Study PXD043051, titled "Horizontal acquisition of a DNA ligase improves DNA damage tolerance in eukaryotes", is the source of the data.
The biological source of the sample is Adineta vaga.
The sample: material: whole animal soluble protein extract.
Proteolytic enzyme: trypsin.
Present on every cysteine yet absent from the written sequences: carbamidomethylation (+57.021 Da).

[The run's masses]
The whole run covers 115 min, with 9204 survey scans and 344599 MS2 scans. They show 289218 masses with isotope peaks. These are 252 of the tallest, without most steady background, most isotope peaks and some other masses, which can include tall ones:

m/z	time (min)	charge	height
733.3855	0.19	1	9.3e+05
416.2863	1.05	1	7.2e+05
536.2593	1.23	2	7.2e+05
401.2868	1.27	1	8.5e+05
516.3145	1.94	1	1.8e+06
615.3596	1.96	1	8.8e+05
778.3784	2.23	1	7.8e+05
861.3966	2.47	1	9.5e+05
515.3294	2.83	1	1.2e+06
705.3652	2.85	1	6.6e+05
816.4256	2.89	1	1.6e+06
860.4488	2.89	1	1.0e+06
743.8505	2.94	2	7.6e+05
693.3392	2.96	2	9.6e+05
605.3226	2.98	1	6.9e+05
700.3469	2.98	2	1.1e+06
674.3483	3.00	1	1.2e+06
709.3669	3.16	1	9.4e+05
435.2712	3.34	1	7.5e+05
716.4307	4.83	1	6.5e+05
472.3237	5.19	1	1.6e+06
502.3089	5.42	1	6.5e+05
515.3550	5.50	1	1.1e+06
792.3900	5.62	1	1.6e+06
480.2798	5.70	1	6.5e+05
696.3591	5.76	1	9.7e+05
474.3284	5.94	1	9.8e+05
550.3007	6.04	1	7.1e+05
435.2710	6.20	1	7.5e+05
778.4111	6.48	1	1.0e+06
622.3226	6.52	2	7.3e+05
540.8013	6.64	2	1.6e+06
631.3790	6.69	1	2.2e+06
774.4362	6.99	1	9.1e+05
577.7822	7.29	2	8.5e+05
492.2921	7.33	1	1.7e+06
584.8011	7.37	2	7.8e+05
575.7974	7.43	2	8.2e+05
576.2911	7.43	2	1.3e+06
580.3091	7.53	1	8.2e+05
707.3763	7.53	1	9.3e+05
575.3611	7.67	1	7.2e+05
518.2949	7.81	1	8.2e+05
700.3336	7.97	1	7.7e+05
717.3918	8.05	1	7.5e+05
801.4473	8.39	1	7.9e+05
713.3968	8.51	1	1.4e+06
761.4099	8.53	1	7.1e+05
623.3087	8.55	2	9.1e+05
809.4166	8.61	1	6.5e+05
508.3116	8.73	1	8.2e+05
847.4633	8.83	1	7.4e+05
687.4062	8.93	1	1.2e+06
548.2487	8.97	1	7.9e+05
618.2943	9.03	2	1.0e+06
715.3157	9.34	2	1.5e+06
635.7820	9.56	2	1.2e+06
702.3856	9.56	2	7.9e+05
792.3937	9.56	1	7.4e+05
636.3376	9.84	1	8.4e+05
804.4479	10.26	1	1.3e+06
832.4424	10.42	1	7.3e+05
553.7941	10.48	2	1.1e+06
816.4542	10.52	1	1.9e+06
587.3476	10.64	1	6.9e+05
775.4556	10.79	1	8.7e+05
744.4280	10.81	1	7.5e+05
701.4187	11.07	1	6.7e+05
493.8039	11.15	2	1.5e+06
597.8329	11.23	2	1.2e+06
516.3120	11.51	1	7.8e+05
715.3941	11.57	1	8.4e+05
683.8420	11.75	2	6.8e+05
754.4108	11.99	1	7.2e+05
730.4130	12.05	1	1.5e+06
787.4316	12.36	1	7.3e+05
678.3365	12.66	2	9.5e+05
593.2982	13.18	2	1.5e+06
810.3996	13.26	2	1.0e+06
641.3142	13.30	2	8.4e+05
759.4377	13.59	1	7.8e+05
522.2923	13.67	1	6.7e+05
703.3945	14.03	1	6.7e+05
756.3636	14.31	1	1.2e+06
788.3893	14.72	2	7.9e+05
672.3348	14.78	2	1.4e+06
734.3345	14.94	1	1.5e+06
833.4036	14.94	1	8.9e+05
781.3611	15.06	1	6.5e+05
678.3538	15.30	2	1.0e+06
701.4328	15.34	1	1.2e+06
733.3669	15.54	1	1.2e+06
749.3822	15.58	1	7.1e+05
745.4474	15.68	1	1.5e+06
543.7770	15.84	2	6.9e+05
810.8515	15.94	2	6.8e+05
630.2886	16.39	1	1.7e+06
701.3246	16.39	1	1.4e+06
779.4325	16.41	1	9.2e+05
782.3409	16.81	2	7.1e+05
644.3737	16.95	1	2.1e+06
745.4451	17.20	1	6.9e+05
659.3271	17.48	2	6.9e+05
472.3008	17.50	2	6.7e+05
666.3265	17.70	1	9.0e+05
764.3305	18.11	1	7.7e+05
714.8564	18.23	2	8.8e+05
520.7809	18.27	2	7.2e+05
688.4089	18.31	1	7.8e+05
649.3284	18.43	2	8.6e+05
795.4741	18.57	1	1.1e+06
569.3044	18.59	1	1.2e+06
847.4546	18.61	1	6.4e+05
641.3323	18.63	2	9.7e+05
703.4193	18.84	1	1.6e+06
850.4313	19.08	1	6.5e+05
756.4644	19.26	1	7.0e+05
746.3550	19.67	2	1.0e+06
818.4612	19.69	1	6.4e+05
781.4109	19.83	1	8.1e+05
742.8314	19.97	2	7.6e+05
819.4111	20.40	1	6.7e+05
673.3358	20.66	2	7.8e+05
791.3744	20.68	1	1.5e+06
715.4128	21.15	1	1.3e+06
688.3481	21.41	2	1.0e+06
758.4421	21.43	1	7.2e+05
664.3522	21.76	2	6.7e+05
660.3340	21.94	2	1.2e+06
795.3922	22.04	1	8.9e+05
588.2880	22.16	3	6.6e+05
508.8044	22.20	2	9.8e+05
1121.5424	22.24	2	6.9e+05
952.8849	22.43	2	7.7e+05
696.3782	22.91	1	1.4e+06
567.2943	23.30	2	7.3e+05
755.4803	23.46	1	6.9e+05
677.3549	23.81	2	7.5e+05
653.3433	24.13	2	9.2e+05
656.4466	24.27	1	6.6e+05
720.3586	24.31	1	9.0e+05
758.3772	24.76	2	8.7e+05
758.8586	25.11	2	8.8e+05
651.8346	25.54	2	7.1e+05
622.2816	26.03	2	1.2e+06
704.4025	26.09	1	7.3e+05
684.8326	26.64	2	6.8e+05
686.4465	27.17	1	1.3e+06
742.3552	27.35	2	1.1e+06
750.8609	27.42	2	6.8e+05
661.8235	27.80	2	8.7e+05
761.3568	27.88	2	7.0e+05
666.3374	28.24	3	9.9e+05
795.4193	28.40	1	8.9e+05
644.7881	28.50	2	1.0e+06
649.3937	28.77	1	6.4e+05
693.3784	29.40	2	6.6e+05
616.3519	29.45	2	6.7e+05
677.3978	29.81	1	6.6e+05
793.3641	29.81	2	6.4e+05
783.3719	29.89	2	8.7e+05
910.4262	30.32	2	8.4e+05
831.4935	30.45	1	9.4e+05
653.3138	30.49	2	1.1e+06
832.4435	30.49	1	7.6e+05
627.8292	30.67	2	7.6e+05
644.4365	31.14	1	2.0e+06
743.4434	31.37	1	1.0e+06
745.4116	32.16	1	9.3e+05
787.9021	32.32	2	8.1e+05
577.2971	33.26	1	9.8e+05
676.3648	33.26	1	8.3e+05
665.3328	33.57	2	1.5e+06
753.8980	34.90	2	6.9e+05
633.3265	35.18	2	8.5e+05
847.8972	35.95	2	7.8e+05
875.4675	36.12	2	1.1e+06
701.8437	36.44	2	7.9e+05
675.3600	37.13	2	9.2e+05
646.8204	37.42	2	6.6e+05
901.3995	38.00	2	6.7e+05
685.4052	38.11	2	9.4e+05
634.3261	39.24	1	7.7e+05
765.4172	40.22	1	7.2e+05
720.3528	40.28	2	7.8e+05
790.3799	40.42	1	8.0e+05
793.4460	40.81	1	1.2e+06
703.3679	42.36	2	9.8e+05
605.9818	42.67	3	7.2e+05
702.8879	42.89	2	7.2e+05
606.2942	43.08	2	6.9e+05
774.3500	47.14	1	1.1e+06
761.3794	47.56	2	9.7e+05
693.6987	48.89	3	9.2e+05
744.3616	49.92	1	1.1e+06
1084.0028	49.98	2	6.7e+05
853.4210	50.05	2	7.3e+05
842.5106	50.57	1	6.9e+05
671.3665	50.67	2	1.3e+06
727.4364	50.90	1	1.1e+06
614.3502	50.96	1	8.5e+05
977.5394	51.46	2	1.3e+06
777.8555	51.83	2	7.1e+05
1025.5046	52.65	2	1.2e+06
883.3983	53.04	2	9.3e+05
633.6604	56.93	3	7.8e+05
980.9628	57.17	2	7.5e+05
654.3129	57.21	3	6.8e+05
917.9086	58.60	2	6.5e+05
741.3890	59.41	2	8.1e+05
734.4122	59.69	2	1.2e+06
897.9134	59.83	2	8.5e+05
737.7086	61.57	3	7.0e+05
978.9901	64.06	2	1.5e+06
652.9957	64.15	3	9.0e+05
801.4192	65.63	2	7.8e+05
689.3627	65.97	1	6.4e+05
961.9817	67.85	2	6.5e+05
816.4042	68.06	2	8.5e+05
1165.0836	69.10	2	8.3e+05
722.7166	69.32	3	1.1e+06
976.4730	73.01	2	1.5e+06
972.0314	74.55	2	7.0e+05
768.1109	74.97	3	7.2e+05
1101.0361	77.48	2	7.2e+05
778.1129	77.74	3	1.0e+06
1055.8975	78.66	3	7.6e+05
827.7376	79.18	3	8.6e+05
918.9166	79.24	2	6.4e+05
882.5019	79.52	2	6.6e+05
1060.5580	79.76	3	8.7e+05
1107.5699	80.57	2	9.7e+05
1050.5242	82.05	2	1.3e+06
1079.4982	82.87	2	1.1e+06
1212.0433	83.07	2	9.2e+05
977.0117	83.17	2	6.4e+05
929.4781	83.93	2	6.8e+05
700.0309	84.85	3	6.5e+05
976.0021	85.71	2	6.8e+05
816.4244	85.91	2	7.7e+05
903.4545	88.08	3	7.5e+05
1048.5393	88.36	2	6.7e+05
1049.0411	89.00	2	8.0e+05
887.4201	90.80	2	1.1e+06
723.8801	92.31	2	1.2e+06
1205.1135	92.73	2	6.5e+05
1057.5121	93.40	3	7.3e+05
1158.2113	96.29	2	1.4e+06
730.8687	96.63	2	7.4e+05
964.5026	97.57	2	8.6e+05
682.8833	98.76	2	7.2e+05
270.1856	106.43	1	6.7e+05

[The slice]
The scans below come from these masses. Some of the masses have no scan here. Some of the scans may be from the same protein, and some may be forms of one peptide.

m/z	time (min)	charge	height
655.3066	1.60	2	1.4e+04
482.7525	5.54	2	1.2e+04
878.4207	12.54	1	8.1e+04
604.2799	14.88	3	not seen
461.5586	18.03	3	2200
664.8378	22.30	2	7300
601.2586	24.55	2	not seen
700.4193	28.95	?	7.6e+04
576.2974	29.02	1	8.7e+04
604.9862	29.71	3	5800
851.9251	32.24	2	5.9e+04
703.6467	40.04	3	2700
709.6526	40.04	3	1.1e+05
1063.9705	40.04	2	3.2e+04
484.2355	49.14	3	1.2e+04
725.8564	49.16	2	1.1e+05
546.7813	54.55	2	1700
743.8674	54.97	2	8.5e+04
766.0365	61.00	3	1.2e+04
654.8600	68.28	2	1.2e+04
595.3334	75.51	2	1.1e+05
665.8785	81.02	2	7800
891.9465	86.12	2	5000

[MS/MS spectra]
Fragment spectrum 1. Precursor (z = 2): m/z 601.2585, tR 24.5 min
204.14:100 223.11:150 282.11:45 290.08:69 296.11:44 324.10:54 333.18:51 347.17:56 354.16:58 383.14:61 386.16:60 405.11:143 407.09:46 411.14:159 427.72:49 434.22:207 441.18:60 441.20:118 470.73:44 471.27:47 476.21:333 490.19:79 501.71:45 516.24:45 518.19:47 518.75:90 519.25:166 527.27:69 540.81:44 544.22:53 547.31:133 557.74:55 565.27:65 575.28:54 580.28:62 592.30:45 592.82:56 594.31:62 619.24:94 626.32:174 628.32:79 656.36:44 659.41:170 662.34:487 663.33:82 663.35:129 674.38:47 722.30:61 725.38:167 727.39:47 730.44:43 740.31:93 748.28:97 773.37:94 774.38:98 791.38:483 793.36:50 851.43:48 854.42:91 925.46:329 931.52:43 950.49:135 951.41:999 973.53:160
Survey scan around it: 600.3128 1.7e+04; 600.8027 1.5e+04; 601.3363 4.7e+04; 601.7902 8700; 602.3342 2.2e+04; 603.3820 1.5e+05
Ranking:
1. SYCEDLTEGK, fairly high, 95%
Assigned peaks: 204.14 -> y2 | 223.11 -> a2 | 296.11 -> internal-YC-CO | 324.10 -> internal-YC | 333.18 -> y3 | 383.14 -> a3 | 405.11 -> internal-CED | 411.14 -> b3 | 434.22 -> y4 | 476.21 -> y8++ | 518.19 -> internal-CEDL | 547.31 -> y5 | 557.74 -> y9++ | 662.34 -> y6 | 773.37 -> y7-H2O | 791.38 -> y7 | 951.41 -> y8

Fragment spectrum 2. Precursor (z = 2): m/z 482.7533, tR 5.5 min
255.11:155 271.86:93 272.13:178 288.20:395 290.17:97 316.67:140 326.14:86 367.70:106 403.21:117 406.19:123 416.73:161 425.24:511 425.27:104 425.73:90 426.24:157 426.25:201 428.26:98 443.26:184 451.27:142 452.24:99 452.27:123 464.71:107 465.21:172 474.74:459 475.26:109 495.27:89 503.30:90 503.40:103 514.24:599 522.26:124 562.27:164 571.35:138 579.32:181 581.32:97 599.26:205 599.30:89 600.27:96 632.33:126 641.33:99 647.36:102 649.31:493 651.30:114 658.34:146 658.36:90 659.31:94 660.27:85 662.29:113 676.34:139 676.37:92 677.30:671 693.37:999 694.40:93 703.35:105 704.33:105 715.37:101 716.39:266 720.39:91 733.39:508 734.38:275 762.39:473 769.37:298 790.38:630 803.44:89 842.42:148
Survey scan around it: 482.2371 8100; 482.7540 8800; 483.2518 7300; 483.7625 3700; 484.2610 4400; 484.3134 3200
Ranking:
1. DRNQYIR, high, 98%
Assigned peaks: 255.11 -> b2-NH3 | 272.13 -> b2 | 288.20 -> y2 | 290.17 -> y4++ | 416.73 -> y6-NH3++ | 425.24 -> y6++ | 451.27 -> y3 | 514.24 -> b4 | 562.27 -> internal-RNQY | 579.32 -> y4 | 649.31 -> a5 | 660.27 -> b5-NH3 | 676.34 -> y5-NH3 | 677.30 -> b5 | 693.37 -> y5 | 762.39 -> a6 | 790.38 -> b6

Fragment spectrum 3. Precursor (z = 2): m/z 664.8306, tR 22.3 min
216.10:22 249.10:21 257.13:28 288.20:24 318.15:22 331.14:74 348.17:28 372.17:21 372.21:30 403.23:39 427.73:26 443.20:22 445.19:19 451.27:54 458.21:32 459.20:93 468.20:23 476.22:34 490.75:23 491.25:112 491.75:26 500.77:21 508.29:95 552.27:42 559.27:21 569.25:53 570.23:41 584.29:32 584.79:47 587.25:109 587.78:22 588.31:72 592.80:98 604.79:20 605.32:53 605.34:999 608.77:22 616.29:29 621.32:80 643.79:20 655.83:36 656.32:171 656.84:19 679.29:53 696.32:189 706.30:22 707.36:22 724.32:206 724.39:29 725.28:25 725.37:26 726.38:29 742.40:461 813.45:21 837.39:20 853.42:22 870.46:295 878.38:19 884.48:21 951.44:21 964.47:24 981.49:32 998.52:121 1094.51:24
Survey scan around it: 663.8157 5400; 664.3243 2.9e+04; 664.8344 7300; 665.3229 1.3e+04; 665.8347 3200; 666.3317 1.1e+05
Ranking:
1. SGWQQHPGYLR, high, 99%
Assigned peaks: 257.13 -> internal-QQ | 288.20 -> y2 | 318.15 -> internal-PGY | 331.14 -> b3 | 443.20 -> internal-WQQ | 451.27 -> y3 | 459.20 -> b4 | 508.29 -> y4 | 569.25 -> b5-H2O | 570.23 -> b5-NH3 | 584.29 -> y9-NH3++ | 587.25 -> b5 | 588.31 -> y5-NH3 | 592.80 -> y9++ | 605.34 -> y5 | 621.32 -> y10++ | 655.83 -> p-H2O++ | 656.32 -> p-NH3++ | 696.32 -> a6 | 706.30 -> b6-H2O | 724.32 -> b6 | 725.37 -> y6-NH3 | 742.40 -> y6 | 870.46 -> y7 | 878.38 -> b8 | 981.49 -> y8-NH3 | 998.52 -> y8

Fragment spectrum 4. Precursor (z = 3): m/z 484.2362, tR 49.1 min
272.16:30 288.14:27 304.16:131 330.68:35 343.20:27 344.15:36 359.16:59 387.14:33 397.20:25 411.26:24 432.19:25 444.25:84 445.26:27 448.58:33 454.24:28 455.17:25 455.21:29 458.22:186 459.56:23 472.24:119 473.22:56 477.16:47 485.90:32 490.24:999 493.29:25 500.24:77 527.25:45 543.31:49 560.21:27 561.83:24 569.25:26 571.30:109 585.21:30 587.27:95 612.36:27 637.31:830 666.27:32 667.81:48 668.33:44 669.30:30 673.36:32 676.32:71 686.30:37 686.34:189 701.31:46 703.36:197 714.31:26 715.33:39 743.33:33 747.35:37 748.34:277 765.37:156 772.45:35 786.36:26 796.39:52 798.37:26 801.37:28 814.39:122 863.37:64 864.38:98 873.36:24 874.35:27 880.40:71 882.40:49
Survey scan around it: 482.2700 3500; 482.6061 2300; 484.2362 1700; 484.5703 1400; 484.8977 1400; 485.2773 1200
Ranking:
1. VKDDIDQFWER, high, 99%
Assigned peaks: 304.16 -> y2 | 343.20 -> b3 | 359.16 -> internal-KDD | 432.19 -> y6-NH3++ | 458.22 -> b4 | 472.24 -> y3-H2O | 473.22 -> y3-NH3 | 490.24 -> y3 | 543.31 -> a5 | 571.30 -> b5 | 637.31 -> y4 | 667.81 -> y10-NH3++ | 676.32 -> y10++ | 686.34 -> b6 | 747.35 -> y5-H2O | 748.34 -> y5-NH3 | 765.37 -> y5 | 796.39 -> b7-H2O | 814.39 -> b7 | 863.37 -> y6-NH3 | 880.40 -> y6

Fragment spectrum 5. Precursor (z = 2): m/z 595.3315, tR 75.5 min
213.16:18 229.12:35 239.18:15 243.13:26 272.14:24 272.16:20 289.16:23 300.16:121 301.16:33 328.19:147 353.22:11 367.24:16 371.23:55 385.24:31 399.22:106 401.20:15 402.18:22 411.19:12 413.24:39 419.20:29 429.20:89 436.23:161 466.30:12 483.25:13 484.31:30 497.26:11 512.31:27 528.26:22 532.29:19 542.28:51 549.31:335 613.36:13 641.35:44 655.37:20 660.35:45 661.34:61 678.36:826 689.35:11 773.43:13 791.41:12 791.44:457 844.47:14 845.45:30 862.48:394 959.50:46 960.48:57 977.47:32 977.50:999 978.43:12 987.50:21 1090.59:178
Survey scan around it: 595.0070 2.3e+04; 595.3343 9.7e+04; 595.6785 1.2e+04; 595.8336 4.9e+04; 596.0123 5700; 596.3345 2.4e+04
Ranking:
1. VLDALEIFNR, high, 99%
Assigned peaks: 213.16 -> b2 | 229.12 -> internal-LD | 243.13 -> internal-LE | 272.14 -> y2-NH3 | 289.16 -> y2 | 300.16 -> internal-LDA | 328.19 -> b3 | 371.23 -> a4 | 399.22 -> b4 | 413.24 -> internal-LDAL | 419.20 -> y3-NH3 | 429.20 -> internal-DALE | 436.23 -> y3 | 484.31 -> a5 | 512.31 -> b5 | 532.29 -> y4-NH3 | 549.31 -> y4 | 613.36 -> a6 | 641.35 -> b6 | 660.35 -> y5-H2O | 678.36 -> y5 | 773.43 -> y6-H2O | 791.44 -> y6 | 844.47 -> y7-H2O | 845.45 -> y7-NH3 | 862.48 -> y7 | 959.50 -> y8-H2O | 960.48 -> y8-NH3 | 977.50 -> y8 | 1090.59 -> y9

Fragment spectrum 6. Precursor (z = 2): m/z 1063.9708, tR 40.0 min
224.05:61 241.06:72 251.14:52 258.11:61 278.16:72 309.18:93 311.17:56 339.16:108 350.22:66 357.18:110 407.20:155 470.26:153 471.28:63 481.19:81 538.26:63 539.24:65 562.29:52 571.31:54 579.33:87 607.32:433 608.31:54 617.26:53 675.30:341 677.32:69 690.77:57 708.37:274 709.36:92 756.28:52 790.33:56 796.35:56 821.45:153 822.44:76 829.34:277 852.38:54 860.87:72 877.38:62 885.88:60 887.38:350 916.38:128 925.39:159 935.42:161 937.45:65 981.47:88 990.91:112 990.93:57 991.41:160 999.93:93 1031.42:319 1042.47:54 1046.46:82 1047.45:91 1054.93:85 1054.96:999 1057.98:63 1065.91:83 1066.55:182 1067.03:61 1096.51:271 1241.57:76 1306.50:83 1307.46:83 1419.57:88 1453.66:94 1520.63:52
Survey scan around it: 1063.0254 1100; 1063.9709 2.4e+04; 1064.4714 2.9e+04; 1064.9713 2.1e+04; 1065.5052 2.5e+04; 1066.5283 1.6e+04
Ranking:
1. EQVLHTLCDGSPDHMEMK, high, 99%
Assigned peaks: 258.11 -> b2 | 278.16 -> y2 | 339.16 -> b3-H2O | 350.22 -> internal-VLH | 357.18 -> b3 | 407.20 -> y3 | 470.26 -> b4 | 481.19 -> internal-PDHM | 579.33 -> a5 | 607.32 -> b5 | 675.30 -> y5 | 708.37 -> b6 | 790.33 -> y6 | 821.45 -> b7 | 829.34 -> y14++ | 852.38 -> b15-NH3++ | 860.87 -> b15++ | 877.38 -> y15-NH3++ | 885.88 -> y15++ | 887.38 -> y7 | 916.38 -> b16-H2O++ | 925.39 -> b16++ | 935.42 -> y16++ | 981.47 -> b8 | 990.91 -> b17++ | 990.93 -> y17-NH3++ | 991.41 -> b17++ isotope | 1031.42 -> y9 | 1054.96 -> p-H2O++ | 1096.51 -> b9 | 1306.50 -> y11 | 1419.57 -> y12 | 1520.63 -> y13

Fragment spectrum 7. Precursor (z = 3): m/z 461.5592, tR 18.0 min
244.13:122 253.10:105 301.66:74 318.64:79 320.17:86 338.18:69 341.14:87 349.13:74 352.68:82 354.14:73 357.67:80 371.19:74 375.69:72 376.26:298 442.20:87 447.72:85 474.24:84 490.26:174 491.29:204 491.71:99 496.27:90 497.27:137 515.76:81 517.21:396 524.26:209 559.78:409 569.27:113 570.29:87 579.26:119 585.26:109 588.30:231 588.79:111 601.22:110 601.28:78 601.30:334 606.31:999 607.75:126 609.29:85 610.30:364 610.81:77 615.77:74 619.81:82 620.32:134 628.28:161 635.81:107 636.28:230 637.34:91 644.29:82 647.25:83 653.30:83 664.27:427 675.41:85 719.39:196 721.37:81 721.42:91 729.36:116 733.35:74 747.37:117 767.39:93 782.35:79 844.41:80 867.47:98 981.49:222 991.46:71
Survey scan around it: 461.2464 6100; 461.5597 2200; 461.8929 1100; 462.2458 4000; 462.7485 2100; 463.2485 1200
Ranking:
1. YTHDFLDDKTK, high, 99%
Assigned peaks: 354.14 -> internal-THD | 376.26 -> y3 | 491.29 -> y4 | 517.21 -> b4 | 559.78 -> y9++ | 588.30 -> y5-H2O | 601.30 -> y10-H2O++ | 606.31 -> y5 | 610.30 -> y10++ | 636.28 -> a5 | 664.27 -> b5 | 719.39 -> y6 | 981.49 -> y8

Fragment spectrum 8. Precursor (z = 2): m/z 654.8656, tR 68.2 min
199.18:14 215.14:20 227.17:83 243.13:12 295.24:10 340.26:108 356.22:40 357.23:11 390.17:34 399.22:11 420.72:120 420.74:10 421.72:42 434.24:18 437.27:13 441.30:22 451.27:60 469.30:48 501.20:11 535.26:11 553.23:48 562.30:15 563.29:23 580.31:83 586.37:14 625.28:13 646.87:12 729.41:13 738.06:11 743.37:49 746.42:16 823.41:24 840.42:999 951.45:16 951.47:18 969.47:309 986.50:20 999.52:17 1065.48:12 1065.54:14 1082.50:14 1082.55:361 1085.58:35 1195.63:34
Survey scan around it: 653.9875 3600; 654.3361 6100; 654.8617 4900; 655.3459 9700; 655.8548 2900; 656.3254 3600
Ranking:
1. ILLEPYEYIR, high, 99%
Assigned peaks: 199.18 -> a2 | 215.14 -> internal-LE-CO | 227.17 -> b2 | 243.13 -> internal-LE | 340.26 -> b3 | 356.22 -> internal-LLE | 390.17 -> internal-EPY | 420.72 -> y6++ | 434.24 -> y3-NH3 | 451.27 -> y3 | 469.30 -> b4 | 562.30 -> y4-H2O | 563.29 -> y4-NH3 | 580.31 -> y4 | 743.37 -> y5 | 823.41 -> y6-NH3 | 840.42 -> y6 | 951.45 -> y7-H2O | 969.47 -> y7 | 1082.55 -> y8 | 1195.63 -> y9

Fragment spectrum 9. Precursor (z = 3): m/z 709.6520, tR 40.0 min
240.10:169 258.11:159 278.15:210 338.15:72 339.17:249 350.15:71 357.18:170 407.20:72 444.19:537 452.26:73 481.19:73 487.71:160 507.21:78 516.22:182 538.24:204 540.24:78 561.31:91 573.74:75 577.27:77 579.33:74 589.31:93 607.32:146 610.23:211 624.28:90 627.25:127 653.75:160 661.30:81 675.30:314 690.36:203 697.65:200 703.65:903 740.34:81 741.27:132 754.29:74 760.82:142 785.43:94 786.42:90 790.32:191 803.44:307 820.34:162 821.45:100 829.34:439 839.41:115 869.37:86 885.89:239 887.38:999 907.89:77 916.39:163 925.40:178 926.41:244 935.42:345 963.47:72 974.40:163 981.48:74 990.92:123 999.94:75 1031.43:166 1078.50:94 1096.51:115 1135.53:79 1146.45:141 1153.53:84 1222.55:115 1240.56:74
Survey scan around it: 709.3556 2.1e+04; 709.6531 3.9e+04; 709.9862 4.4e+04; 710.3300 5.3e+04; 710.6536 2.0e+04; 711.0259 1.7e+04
The same neutral mass as scan 6, at another charge and at about the same time. Recurring here: that scan's y3, y5, y6, y7, y9, y14++, y15++ and y16++.
Ranking:
1. EQVLHTLCDGSPDHMEMK, high, 99%
Assigned peaks: 240.10 -> b2-H2O | 258.11 -> b2 | 278.15 -> y2 | 338.15 -> y5++ | 339.17 -> b3-H2O | 350.15 -> internal-PDH | 357.18 -> b3 | 407.20 -> y3 | 444.19 -> y7++ | 481.19 -> internal-PDHM | 487.71 -> y8++ | 507.21 -> y9-H2O++ | 516.22 -> y9++ | 538.24 -> y4 | 540.24 -> b9-NH3++ | 573.74 -> y10++ | 577.27 -> b10++ | 579.33 -> a5 | 589.31 -> b5-H2O | 607.32 -> b5 | 610.23 -> internal-PDHME | 653.75 -> y11++ | 675.30 -> y5 | 690.36 -> b6-H2O | 703.65 -> p-H2O+++ | 741.27 -> internal-PDHMEM | 760.82 -> y13++ | 790.32 -> y6 | 803.44 -> b7-H2O | 820.34 -> y14-H2O++ | 821.45 -> b7 | 829.34 -> y14++ | 869.37 -> y7-H2O | 885.89 -> y15++ | 887.38 -> y7 | 916.39 -> b16-H2O++ | 925.40 -> b16++ | 926.41 -> y16-H2O++ | 935.42 -> y16++ | 963.47 -> b8-H2O | 974.40 -> y8 | 981.48 -> b8 | 990.92 -> b17++ | 1031.43 -> y9 | 1078.50 -> b9-H2O | 1096.51 -> b9 | 1135.53 -> b10-H2O | 1146.45 -> y10 | 1153.53 -> b10 | 1222.55 -> b11-H2O | 1240.56 -> b11

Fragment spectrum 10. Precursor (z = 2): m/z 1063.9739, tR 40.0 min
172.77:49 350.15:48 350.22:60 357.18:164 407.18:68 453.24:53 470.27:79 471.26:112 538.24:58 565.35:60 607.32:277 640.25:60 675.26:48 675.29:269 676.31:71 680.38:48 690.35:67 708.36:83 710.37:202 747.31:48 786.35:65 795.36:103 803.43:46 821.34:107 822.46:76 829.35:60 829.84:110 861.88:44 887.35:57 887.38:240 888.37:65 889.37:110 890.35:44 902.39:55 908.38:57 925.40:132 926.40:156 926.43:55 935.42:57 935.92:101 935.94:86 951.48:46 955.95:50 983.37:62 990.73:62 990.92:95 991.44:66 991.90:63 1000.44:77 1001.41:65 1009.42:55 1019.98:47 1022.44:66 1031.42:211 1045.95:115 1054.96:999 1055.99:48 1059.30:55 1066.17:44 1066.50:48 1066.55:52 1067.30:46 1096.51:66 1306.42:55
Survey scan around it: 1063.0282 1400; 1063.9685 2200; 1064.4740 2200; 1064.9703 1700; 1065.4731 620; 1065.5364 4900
Same neutral mass as scan 9, in a different charge state and at about the same time. Shared peaks include scan 9's b9, b16++, b17++, y4, y5, y7, y14++ and y16++.
Ranking:
1. EQVLHTLCDGSPDHMEMK, high, 99%
Assigned peaks: 350.15 -> internal-PDH | 357.18 -> b3 | 453.24 -> b4-NH3 | 470.27 -> b4 | 538.24 -> y4 | 607.32 -> b5 | 675.29 -> y5 | 786.35 -> b14-H2O++ | 795.36 -> b14++ | 829.35 -> y14++ | 887.38 -> y7 | 925.40 -> b16++ | 935.42 -> y16++ | 935.92 -> y16++ isotope | 990.92 -> b17++ | 1054.96 -> p-H2O++ | 1096.51 -> b9

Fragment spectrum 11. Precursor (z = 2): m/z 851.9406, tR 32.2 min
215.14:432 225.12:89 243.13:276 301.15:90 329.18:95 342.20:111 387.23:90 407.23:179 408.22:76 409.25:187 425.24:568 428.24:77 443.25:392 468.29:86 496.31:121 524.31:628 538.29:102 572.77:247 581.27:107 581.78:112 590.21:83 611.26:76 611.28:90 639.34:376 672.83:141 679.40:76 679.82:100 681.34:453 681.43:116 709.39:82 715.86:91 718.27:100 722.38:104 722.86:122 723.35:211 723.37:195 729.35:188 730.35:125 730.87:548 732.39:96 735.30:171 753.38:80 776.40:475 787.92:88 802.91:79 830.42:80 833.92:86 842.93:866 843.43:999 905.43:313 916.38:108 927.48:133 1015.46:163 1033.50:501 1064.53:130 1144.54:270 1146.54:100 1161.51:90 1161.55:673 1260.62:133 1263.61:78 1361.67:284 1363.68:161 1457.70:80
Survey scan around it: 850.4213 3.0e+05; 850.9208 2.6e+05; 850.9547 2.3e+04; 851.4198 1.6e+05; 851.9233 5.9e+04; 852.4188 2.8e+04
Ranking:
1. ELVTVQQEHTEYVK, high, 99%
Assigned peaks: 215.14 -> a2 | 225.12 -> b2-H2O | 243.13 -> b2 | 329.18 -> internal-TVQ | 342.20 -> b3 | 409.25 -> y3 | 425.24 -> b4-H2O | 443.25 -> b4 | 524.31 -> b5-H2O | 538.29 -> y4 | 572.77 -> y9-NH3++ | 581.27 -> y9++ | 581.78 -> y9++ isotope | 639.34 -> y5 | 672.83 -> y11-NH3++ | 681.34 -> y11++ | 729.35 -> b12++ | 730.87 -> y12++ | 776.40 -> y6 | 842.93 -> p-H2O++ | 843.43 -> p-NH3++ | 905.43 -> y7 | 927.48 -> b8 | 1033.50 -> y8 | 1064.53 -> b9 | 1144.54 -> y9-NH3 | 1161.55 -> y9 | 1260.62 -> y10 | 1361.67 -> y11 | 1457.70 -> b12

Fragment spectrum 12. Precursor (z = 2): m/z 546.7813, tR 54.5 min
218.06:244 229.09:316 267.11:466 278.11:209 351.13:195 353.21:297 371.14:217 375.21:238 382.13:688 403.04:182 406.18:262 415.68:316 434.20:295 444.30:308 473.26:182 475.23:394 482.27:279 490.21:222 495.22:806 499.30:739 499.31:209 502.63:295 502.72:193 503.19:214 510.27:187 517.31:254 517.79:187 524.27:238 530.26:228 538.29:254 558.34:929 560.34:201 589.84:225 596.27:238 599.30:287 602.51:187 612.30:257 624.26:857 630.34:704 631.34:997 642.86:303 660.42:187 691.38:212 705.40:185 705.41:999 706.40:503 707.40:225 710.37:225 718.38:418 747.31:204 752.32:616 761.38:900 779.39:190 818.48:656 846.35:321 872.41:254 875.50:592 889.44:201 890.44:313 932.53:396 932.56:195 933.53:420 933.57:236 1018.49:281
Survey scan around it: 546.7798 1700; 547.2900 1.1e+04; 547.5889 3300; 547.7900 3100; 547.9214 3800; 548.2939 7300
Ranking:
1. CGGLFNLGVR, fairly high, 90%
Assigned peaks: 218.06 -> b2 | 353.21 -> y6++ | 444.30 -> y4 | 558.34 -> y5 | 705.41 -> y6 | 818.48 -> y7 | 875.50 -> y8 | 932.53 -> y9 | 933.53 -> y9 isotope

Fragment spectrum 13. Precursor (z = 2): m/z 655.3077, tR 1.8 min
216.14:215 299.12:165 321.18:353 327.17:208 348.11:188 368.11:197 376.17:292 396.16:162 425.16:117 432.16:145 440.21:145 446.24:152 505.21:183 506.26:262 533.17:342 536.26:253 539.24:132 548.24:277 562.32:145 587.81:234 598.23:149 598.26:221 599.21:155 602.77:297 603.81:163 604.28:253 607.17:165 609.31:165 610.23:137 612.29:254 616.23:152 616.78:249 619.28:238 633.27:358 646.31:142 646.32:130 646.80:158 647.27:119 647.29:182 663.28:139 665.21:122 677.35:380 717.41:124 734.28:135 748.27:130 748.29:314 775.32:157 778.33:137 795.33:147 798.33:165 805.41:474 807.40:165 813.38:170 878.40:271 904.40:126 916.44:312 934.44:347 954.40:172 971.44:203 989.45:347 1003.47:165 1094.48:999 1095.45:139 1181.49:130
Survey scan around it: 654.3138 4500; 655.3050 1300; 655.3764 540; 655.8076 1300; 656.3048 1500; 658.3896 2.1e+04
Ranking:
1. SKCEQDLQSSK, high, 99%
Assigned peaks: 216.14 -> b2 | 321.18 -> y3 | 376.17 -> b3 | 505.21 -> b4 | 533.17 -> internal-CEQD | 539.24 -> y9-NH3++ | 562.32 -> y5 | 616.23 -> b5-NH3 | 633.27 -> b5 | 646.31 -> p-H2O++ | 646.80 -> p-NH3++ | 677.35 -> y6 | 748.29 -> b6 | 805.41 -> y7 | 916.44 -> y8-H2O | 934.44 -> y8 | 971.44 -> b8-H2O | 989.45 -> b8 | 1094.48 -> y9

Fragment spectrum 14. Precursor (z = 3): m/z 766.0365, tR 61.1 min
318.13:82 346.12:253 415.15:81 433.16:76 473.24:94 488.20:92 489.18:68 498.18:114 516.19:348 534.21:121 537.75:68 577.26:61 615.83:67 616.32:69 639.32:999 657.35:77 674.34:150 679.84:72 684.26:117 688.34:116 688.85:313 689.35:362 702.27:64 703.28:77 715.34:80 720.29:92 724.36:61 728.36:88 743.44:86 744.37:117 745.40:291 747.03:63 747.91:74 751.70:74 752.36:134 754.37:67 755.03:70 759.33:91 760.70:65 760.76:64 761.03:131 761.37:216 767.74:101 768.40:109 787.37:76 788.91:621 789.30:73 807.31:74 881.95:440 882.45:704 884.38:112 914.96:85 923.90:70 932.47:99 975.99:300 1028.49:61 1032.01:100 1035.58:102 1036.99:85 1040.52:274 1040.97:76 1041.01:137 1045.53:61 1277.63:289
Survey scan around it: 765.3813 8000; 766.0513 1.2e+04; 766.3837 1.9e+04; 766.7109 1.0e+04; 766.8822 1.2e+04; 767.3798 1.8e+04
Ranking: no reliable match

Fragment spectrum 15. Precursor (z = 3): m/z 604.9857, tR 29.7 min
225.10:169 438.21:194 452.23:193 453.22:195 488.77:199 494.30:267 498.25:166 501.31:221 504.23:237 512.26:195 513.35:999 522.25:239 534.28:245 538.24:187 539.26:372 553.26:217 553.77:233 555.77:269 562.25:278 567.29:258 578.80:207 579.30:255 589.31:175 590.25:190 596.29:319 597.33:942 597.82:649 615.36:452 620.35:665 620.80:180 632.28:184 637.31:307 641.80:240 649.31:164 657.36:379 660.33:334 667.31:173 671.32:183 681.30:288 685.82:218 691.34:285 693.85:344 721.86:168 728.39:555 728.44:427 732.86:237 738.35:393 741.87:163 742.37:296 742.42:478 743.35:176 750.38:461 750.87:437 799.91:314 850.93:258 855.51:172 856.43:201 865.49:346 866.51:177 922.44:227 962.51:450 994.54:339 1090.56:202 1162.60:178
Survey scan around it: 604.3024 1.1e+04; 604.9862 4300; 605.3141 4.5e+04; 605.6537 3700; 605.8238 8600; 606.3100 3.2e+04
Ranking:
1. ITVGGHSAGAPHAYYLAK, high, 99%
Assigned peaks: 494.30 -> y4 | 534.28 -> b12-H2O++ | 567.29 -> y17+++ | 578.80 -> b13++ | 579.30 -> b13++ isotope | 632.28 -> internal-PHAYY | 657.36 -> y5 | 660.33 -> b14++ | 721.86 -> y14++ | 728.39 -> y6 | 732.86 -> b15-H2O++ | 741.87 -> b15++ | 750.38 -> y15++ | 799.91 -> y16++ | 962.51 -> y8 | 1090.56 -> y10

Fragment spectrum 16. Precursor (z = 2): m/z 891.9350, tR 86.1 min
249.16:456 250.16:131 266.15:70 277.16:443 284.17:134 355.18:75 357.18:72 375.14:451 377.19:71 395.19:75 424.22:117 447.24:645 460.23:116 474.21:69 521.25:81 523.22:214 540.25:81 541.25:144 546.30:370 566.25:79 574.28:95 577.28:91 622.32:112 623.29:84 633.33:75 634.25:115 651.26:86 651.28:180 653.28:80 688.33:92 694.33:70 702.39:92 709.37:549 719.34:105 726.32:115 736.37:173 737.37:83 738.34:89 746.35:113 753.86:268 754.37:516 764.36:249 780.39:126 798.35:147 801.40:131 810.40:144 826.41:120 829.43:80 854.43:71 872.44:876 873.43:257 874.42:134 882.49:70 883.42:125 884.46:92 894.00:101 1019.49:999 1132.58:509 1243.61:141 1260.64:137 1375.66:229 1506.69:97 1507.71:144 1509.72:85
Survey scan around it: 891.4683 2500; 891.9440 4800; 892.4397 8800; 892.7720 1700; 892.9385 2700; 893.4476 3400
Ranking:
1. YIMDQLFYYVYHK, high, 99%
Assigned peaks: 249.16 -> a2 | 277.16 -> b2 | 284.17 -> y2 | 357.18 -> internal-DQL | 375.14 -> internal-MDQ | 424.22 -> internal-LFY | 447.24 -> y3 | 523.22 -> b4 | 546.30 -> y4 | 622.32 -> y9-NH3++ | 623.29 -> a5 | 634.25 -> b5-NH3 | 651.28 -> b5 | 688.33 -> y10++ | 709.37 -> y5 | 736.37 -> a6 | 746.35 -> b6-H2O | 753.86 -> y11++ | 764.36 -> b6 | 801.40 -> y12-H2O++ | 810.40 -> y12++ | 872.44 -> y6 | 883.42 -> p-NH3++ | 1019.49 -> y7 | 1132.58 -> y8 | 1243.61 -> y9-NH3 | 1260.64 -> y9 | 1375.66 -> y10 | 1506.69 -> y11

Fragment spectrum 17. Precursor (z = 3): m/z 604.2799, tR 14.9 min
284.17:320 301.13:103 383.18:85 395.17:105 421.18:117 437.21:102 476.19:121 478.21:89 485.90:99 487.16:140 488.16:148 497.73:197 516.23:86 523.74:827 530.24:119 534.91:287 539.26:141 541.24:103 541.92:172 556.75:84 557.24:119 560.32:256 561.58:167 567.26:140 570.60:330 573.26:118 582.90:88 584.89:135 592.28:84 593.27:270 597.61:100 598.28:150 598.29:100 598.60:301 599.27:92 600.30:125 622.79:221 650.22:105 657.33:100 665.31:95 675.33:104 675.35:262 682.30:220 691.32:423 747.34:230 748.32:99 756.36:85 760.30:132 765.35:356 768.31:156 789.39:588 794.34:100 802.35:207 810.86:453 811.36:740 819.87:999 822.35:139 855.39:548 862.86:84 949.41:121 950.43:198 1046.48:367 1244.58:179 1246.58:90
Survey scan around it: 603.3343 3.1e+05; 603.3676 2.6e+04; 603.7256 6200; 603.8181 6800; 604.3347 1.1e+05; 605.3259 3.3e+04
Ranking:
1. TAQEHPTPCNDYLHK, high, 99%
Assigned peaks: 284.17 -> y2 | 383.18 -> b7++ | 395.17 -> internal-QEH | 487.16 -> internal-PCND | 523.74 -> y8++ | 560.32 -> y4 | 567.26 -> b5 | 570.60 -> y14+++ | 598.28 -> p-H2O+++ | 598.60 -> p-NH3+++ | 622.79 -> y10++ | 657.33 -> y5-H2O | 675.35 -> y5 | 682.30 -> y11-H2O++ | 691.32 -> y11++ | 747.34 -> b7-H2O | 748.32 -> b7-NH3 | 765.35 -> b7 | 789.39 -> y6 | 810.86 -> y13-H2O++ | 811.36 -> y13-NH3++ | 819.87 -> y13++ | 855.39 -> y14++ | 949.41 -> y7 | 1046.48 -> y8 | 1244.58 -> y10

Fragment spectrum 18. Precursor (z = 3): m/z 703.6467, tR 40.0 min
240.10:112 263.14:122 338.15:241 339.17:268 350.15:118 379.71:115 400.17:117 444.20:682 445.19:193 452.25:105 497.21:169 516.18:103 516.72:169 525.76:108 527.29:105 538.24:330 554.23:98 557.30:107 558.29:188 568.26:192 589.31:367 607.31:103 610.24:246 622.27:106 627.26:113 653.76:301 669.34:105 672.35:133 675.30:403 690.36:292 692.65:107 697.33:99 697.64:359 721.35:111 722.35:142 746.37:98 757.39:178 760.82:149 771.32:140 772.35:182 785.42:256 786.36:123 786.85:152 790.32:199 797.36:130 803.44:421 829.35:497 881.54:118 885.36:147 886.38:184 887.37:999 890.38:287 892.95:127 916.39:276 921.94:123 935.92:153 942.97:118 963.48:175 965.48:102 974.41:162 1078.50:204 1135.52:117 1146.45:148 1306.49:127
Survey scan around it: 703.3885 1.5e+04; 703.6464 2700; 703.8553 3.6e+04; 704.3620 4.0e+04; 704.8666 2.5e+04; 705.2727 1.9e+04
Relative to scan 6, this peptide measures about 18.01 Da lighter. The peaks in common include that scan's y5, y6, y7, y11 and y14++. Moved by the same mass: scan 6's b2 to 240.10, b3 to 339.17, b4 to 452.25, b5 to 589.31, b6 to 690.36.
Ranking:
1. (-18.01)-EQVLHTLCDGSPDHMEMK, medium, 75%
2. none of these, very low, 25%
Assigned peaks: 240.10 -> b2 | 338.15 -> y5++ | 339.17 -> b3 | 444.20 -> y7++ | 452.25 -> b4 | 538.24 -> y4 | 568.26 -> b10++ | 589.31 -> b5 | 653.76 -> y11++ | 672.35 -> b6-H2O | 675.30 -> y5 | 690.36 -> b6 | 697.64 -> p-H2O+++ | 760.82 -> y13++ | 785.42 -> b7-H2O | 786.36 -> b14++ | 786.85 -> b14++ isotope | 790.32 -> y6 | 803.44 -> b7 | 829.35 -> y14++ | 887.37 -> y7 | 916.39 -> b16++ | 963.48 -> b8 | 974.41 -> y8 | 1078.50 -> b9 | 1135.52 -> b10 | 1146.45 -> y10 | 1306.49 -> y11

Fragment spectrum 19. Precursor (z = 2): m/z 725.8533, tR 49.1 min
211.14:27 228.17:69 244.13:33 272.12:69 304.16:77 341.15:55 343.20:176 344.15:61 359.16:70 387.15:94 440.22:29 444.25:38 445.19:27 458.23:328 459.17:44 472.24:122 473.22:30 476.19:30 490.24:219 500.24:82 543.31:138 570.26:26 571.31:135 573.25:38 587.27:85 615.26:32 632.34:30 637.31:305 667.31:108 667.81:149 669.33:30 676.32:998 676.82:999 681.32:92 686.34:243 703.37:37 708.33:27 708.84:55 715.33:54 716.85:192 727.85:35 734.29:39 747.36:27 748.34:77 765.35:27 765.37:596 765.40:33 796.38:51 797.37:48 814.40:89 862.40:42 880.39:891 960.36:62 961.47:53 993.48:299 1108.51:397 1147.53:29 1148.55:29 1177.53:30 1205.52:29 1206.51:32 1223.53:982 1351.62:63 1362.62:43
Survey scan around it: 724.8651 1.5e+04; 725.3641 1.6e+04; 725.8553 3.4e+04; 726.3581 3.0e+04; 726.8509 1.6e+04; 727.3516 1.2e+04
Same neutral mass as scan 4, in a different charge state and at about the same time. Recurring here: that scan's b6, b7, y2, y3, y4, y5, y6 and y10++.
Ranking:
1. VKDDIDQFWER, high, 99%
Assigned peaks: 211.14 -> b2-NH3 | 228.17 -> b2 | 304.16 -> y2 | 343.20 -> b3 | 440.22 -> b4-H2O | 458.23 -> b4 | 459.17 -> internal-DDID | 472.24 -> internal-KDDI | 473.22 -> y3-NH3 | 490.24 -> y3 | 543.31 -> a5 | 571.31 -> b5 | 637.31 -> y4 | 667.31 -> y10-H2O++ | 667.81 -> y10-NH3++ | 676.32 -> y10++ | 676.82 -> y10++ isotope | 686.34 -> b6 | 716.85 -> p-H2O++ | 747.36 -> y5-H2O | 748.34 -> y5-NH3 | 765.37 -> y5 | 796.38 -> b7-H2O | 797.37 -> b7-NH3 | 814.40 -> b7 | 862.40 -> y6-H2O | 880.39 -> y6 | 961.47 -> b8 | 993.48 -> y7 | 1108.51 -> y8 | 1205.52 -> y9-H2O | 1206.51 -> y9-NH3 | 1223.53 -> y9 | 1351.62 -> y10

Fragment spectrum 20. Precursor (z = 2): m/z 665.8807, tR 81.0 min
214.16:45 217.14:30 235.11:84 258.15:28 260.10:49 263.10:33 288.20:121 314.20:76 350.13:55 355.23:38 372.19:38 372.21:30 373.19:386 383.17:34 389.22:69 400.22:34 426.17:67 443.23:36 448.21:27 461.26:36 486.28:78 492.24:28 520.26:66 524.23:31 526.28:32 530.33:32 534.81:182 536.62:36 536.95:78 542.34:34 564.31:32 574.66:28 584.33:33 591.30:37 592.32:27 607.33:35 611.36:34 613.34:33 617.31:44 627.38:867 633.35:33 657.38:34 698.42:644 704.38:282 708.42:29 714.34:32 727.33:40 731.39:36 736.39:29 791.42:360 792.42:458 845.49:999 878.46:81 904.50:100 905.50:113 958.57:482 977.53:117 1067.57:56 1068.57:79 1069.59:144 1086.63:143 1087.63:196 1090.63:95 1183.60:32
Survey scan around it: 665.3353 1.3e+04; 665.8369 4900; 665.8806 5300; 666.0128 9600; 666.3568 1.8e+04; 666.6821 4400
Ranking:
1. LMQLFAPIEIR, high, 99%
Assigned peaks: 217.14 -> a2 | 260.10 -> internal-MQ | 288.20 -> y2 | 314.20 -> y5++ | 373.19 -> b3 | 389.22 -> internal-QLF | 400.22 -> y3-NH3 | 486.28 -> b4 | 520.26 -> internal-MQLF | 530.33 -> y4 | 534.81 -> y9-H2O++ | 627.38 -> y5 | 633.35 -> b5 | 698.42 -> y6 | 704.38 -> b6 | 845.49 -> y7 | 958.57 -> y8 | 1069.59 -> y9-NH3 | 1086.63 -> y9

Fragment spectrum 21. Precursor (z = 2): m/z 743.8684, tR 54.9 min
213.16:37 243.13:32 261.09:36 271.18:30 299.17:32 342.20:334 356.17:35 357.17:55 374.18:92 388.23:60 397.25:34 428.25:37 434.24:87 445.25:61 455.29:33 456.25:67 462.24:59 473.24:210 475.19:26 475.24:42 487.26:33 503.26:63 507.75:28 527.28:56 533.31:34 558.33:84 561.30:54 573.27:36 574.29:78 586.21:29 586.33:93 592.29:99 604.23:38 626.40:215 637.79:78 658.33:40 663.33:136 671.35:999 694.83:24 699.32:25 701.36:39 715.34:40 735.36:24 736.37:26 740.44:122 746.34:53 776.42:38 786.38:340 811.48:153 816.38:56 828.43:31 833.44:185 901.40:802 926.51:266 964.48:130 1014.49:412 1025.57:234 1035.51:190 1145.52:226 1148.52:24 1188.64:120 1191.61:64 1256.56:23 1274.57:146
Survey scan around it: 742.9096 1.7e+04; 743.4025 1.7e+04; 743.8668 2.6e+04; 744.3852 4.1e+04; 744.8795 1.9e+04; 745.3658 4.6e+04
Ranking:
1. VIEMIDDPADNVR, high, 99%
Assigned peaks: 213.16 -> b2 | 243.13 -> internal-IE | 261.09 -> internal-EM | 342.20 -> b3 | 356.17 -> internal-IEM-H2O | 374.18 -> internal-IEM | 388.23 -> y3 | 445.25 -> a4 | 473.24 -> b4 | 475.19 -> internal-MIDD | 487.26 -> internal-IEMI | 503.26 -> y4 | 507.75 -> y9++ | 558.33 -> a5 | 573.27 -> y10++ | 574.29 -> y5 | 586.33 -> b5 | 637.79 -> y11++ | 671.35 -> y6 | 701.36 -> b6 | 735.36 -> p-NH3++ | 786.38 -> y7 | 816.38 -> b7 | 901.40 -> y8 | 1014.49 -> y9 | 1145.52 -> y10 | 1256.56 -> y11-H2O | 1274.57 -> y11
Further peaks fit a co-eluting peptide: GAGLYVDANPQIIR, charge 2, m/z 743.91; its peaks: 299.17 -> b4 | 462.24 -> b5 | 561.30 -> b6 | 626.40 -> y5 | 740.44 -> y6 | 811.48 -> y7 | 926.51 -> y8 | 1025.57 -> y9 | 1188.64 -> y10

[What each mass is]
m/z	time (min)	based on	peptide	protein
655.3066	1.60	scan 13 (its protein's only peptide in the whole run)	SKCEQDLQSSK	BZIP domain-containing protein (A0A813Y9G2) (rests on one peptide)
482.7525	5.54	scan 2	DRNQYIR	HEAT repeat domain-containing protein (A0A820FEW2)
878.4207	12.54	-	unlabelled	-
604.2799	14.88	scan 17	TAQEHPTPCNDYLHK	Carboxylesterase type B domain-containing protein (A0A815EV33)
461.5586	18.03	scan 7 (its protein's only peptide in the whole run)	YTHDFLDDKTK	Uncharacterized protein (A0A813ZB36) (rests on one peptide)
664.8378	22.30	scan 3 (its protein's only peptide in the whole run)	SGWQQHPGYLR	acylglycerol lipase (A0A815G7I8) (rests on one peptide)
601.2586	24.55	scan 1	SYCEDLTEGK	Geranylgeranyl pyrophosphate synthase (A0A818QG11)
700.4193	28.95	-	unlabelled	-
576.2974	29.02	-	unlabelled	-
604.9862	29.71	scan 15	ITVGGHSAGAPHAYYLAK	Carboxylesterase type B domain-containing protein (A0A815EV33)
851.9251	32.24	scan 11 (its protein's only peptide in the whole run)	ELVTVQQEHTEYVK	Uncharacterized protein (A0A815GZ65) (rests on one peptide)
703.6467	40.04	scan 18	(-18.01)-EQVLHTLCDGSPDHMEMK (uncertain)	HEAT repeat domain-containing protein (A0A820FEW2), if the peptide is right
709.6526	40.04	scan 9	EQVLHTLCDGSPDHMEMK	HEAT repeat domain-containing protein (A0A820FEW2)
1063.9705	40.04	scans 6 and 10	EQVLHTLCDGSPDHMEMK	HEAT repeat domain-containing protein (A0A820FEW2)
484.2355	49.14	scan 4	VKDDIDQFWER	a variant or close relative of HEAT repeat domain-containing protein (A0A820FEW2)
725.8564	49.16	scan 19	VKDDIDQFWER	a variant or close relative of HEAT repeat domain-containing protein (A0A820FEW2)
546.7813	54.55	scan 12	CGGLFNLGVR	Geranylgeranyl pyrophosphate synthase (A0A818QG11)
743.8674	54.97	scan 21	VIEMIDDPADNVR	HEAT repeat domain-containing protein (A0A820FEW2)
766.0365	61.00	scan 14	unlabelled	-
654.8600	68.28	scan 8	ILLEPYEYIR	Geranylgeranyl pyrophosphate synthase (A0A818QG11)
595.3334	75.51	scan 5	VLDALEIFNR	HEAT repeat domain-containing protein (A0A820FEW2)
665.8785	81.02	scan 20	LMQLFAPIEIR	Geranylgeranyl pyrophosphate synthase (A0A818QG11)
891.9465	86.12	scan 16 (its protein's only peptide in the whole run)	YIMDQLFYYVYHK	CRAL-TRIO domain-containing protein (A0A818NSP9) (rests on one peptide)

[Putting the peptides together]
- Scans 1, 8, 12 and 20: 4 peptides of Geranylgeranyl pyrophosphate synthase (BJG266_LOCUS9033, A0A818QG11, Adineta steineri). These scans cover residues 17-26, 158-178 and 213-222 of its 351 residues.
- Scans 2, 4, 5, 6, 9, 10, 19 and 21: 5 peptides of HEAT repeat domain-containing protein (KXQ929_LOCUS43393, A0A820FEW2, Adineta steineri) or of its close relatives. Scan 18 may belong here too.
- Scans 15 and 17: 2 peptides of Carboxylesterase type B domain-containing protein (EDS130_LOCUS19467, A0A815EV33, Adineta ricciae). These scans cover residues 322-339 and 563-577 of its 743 residues.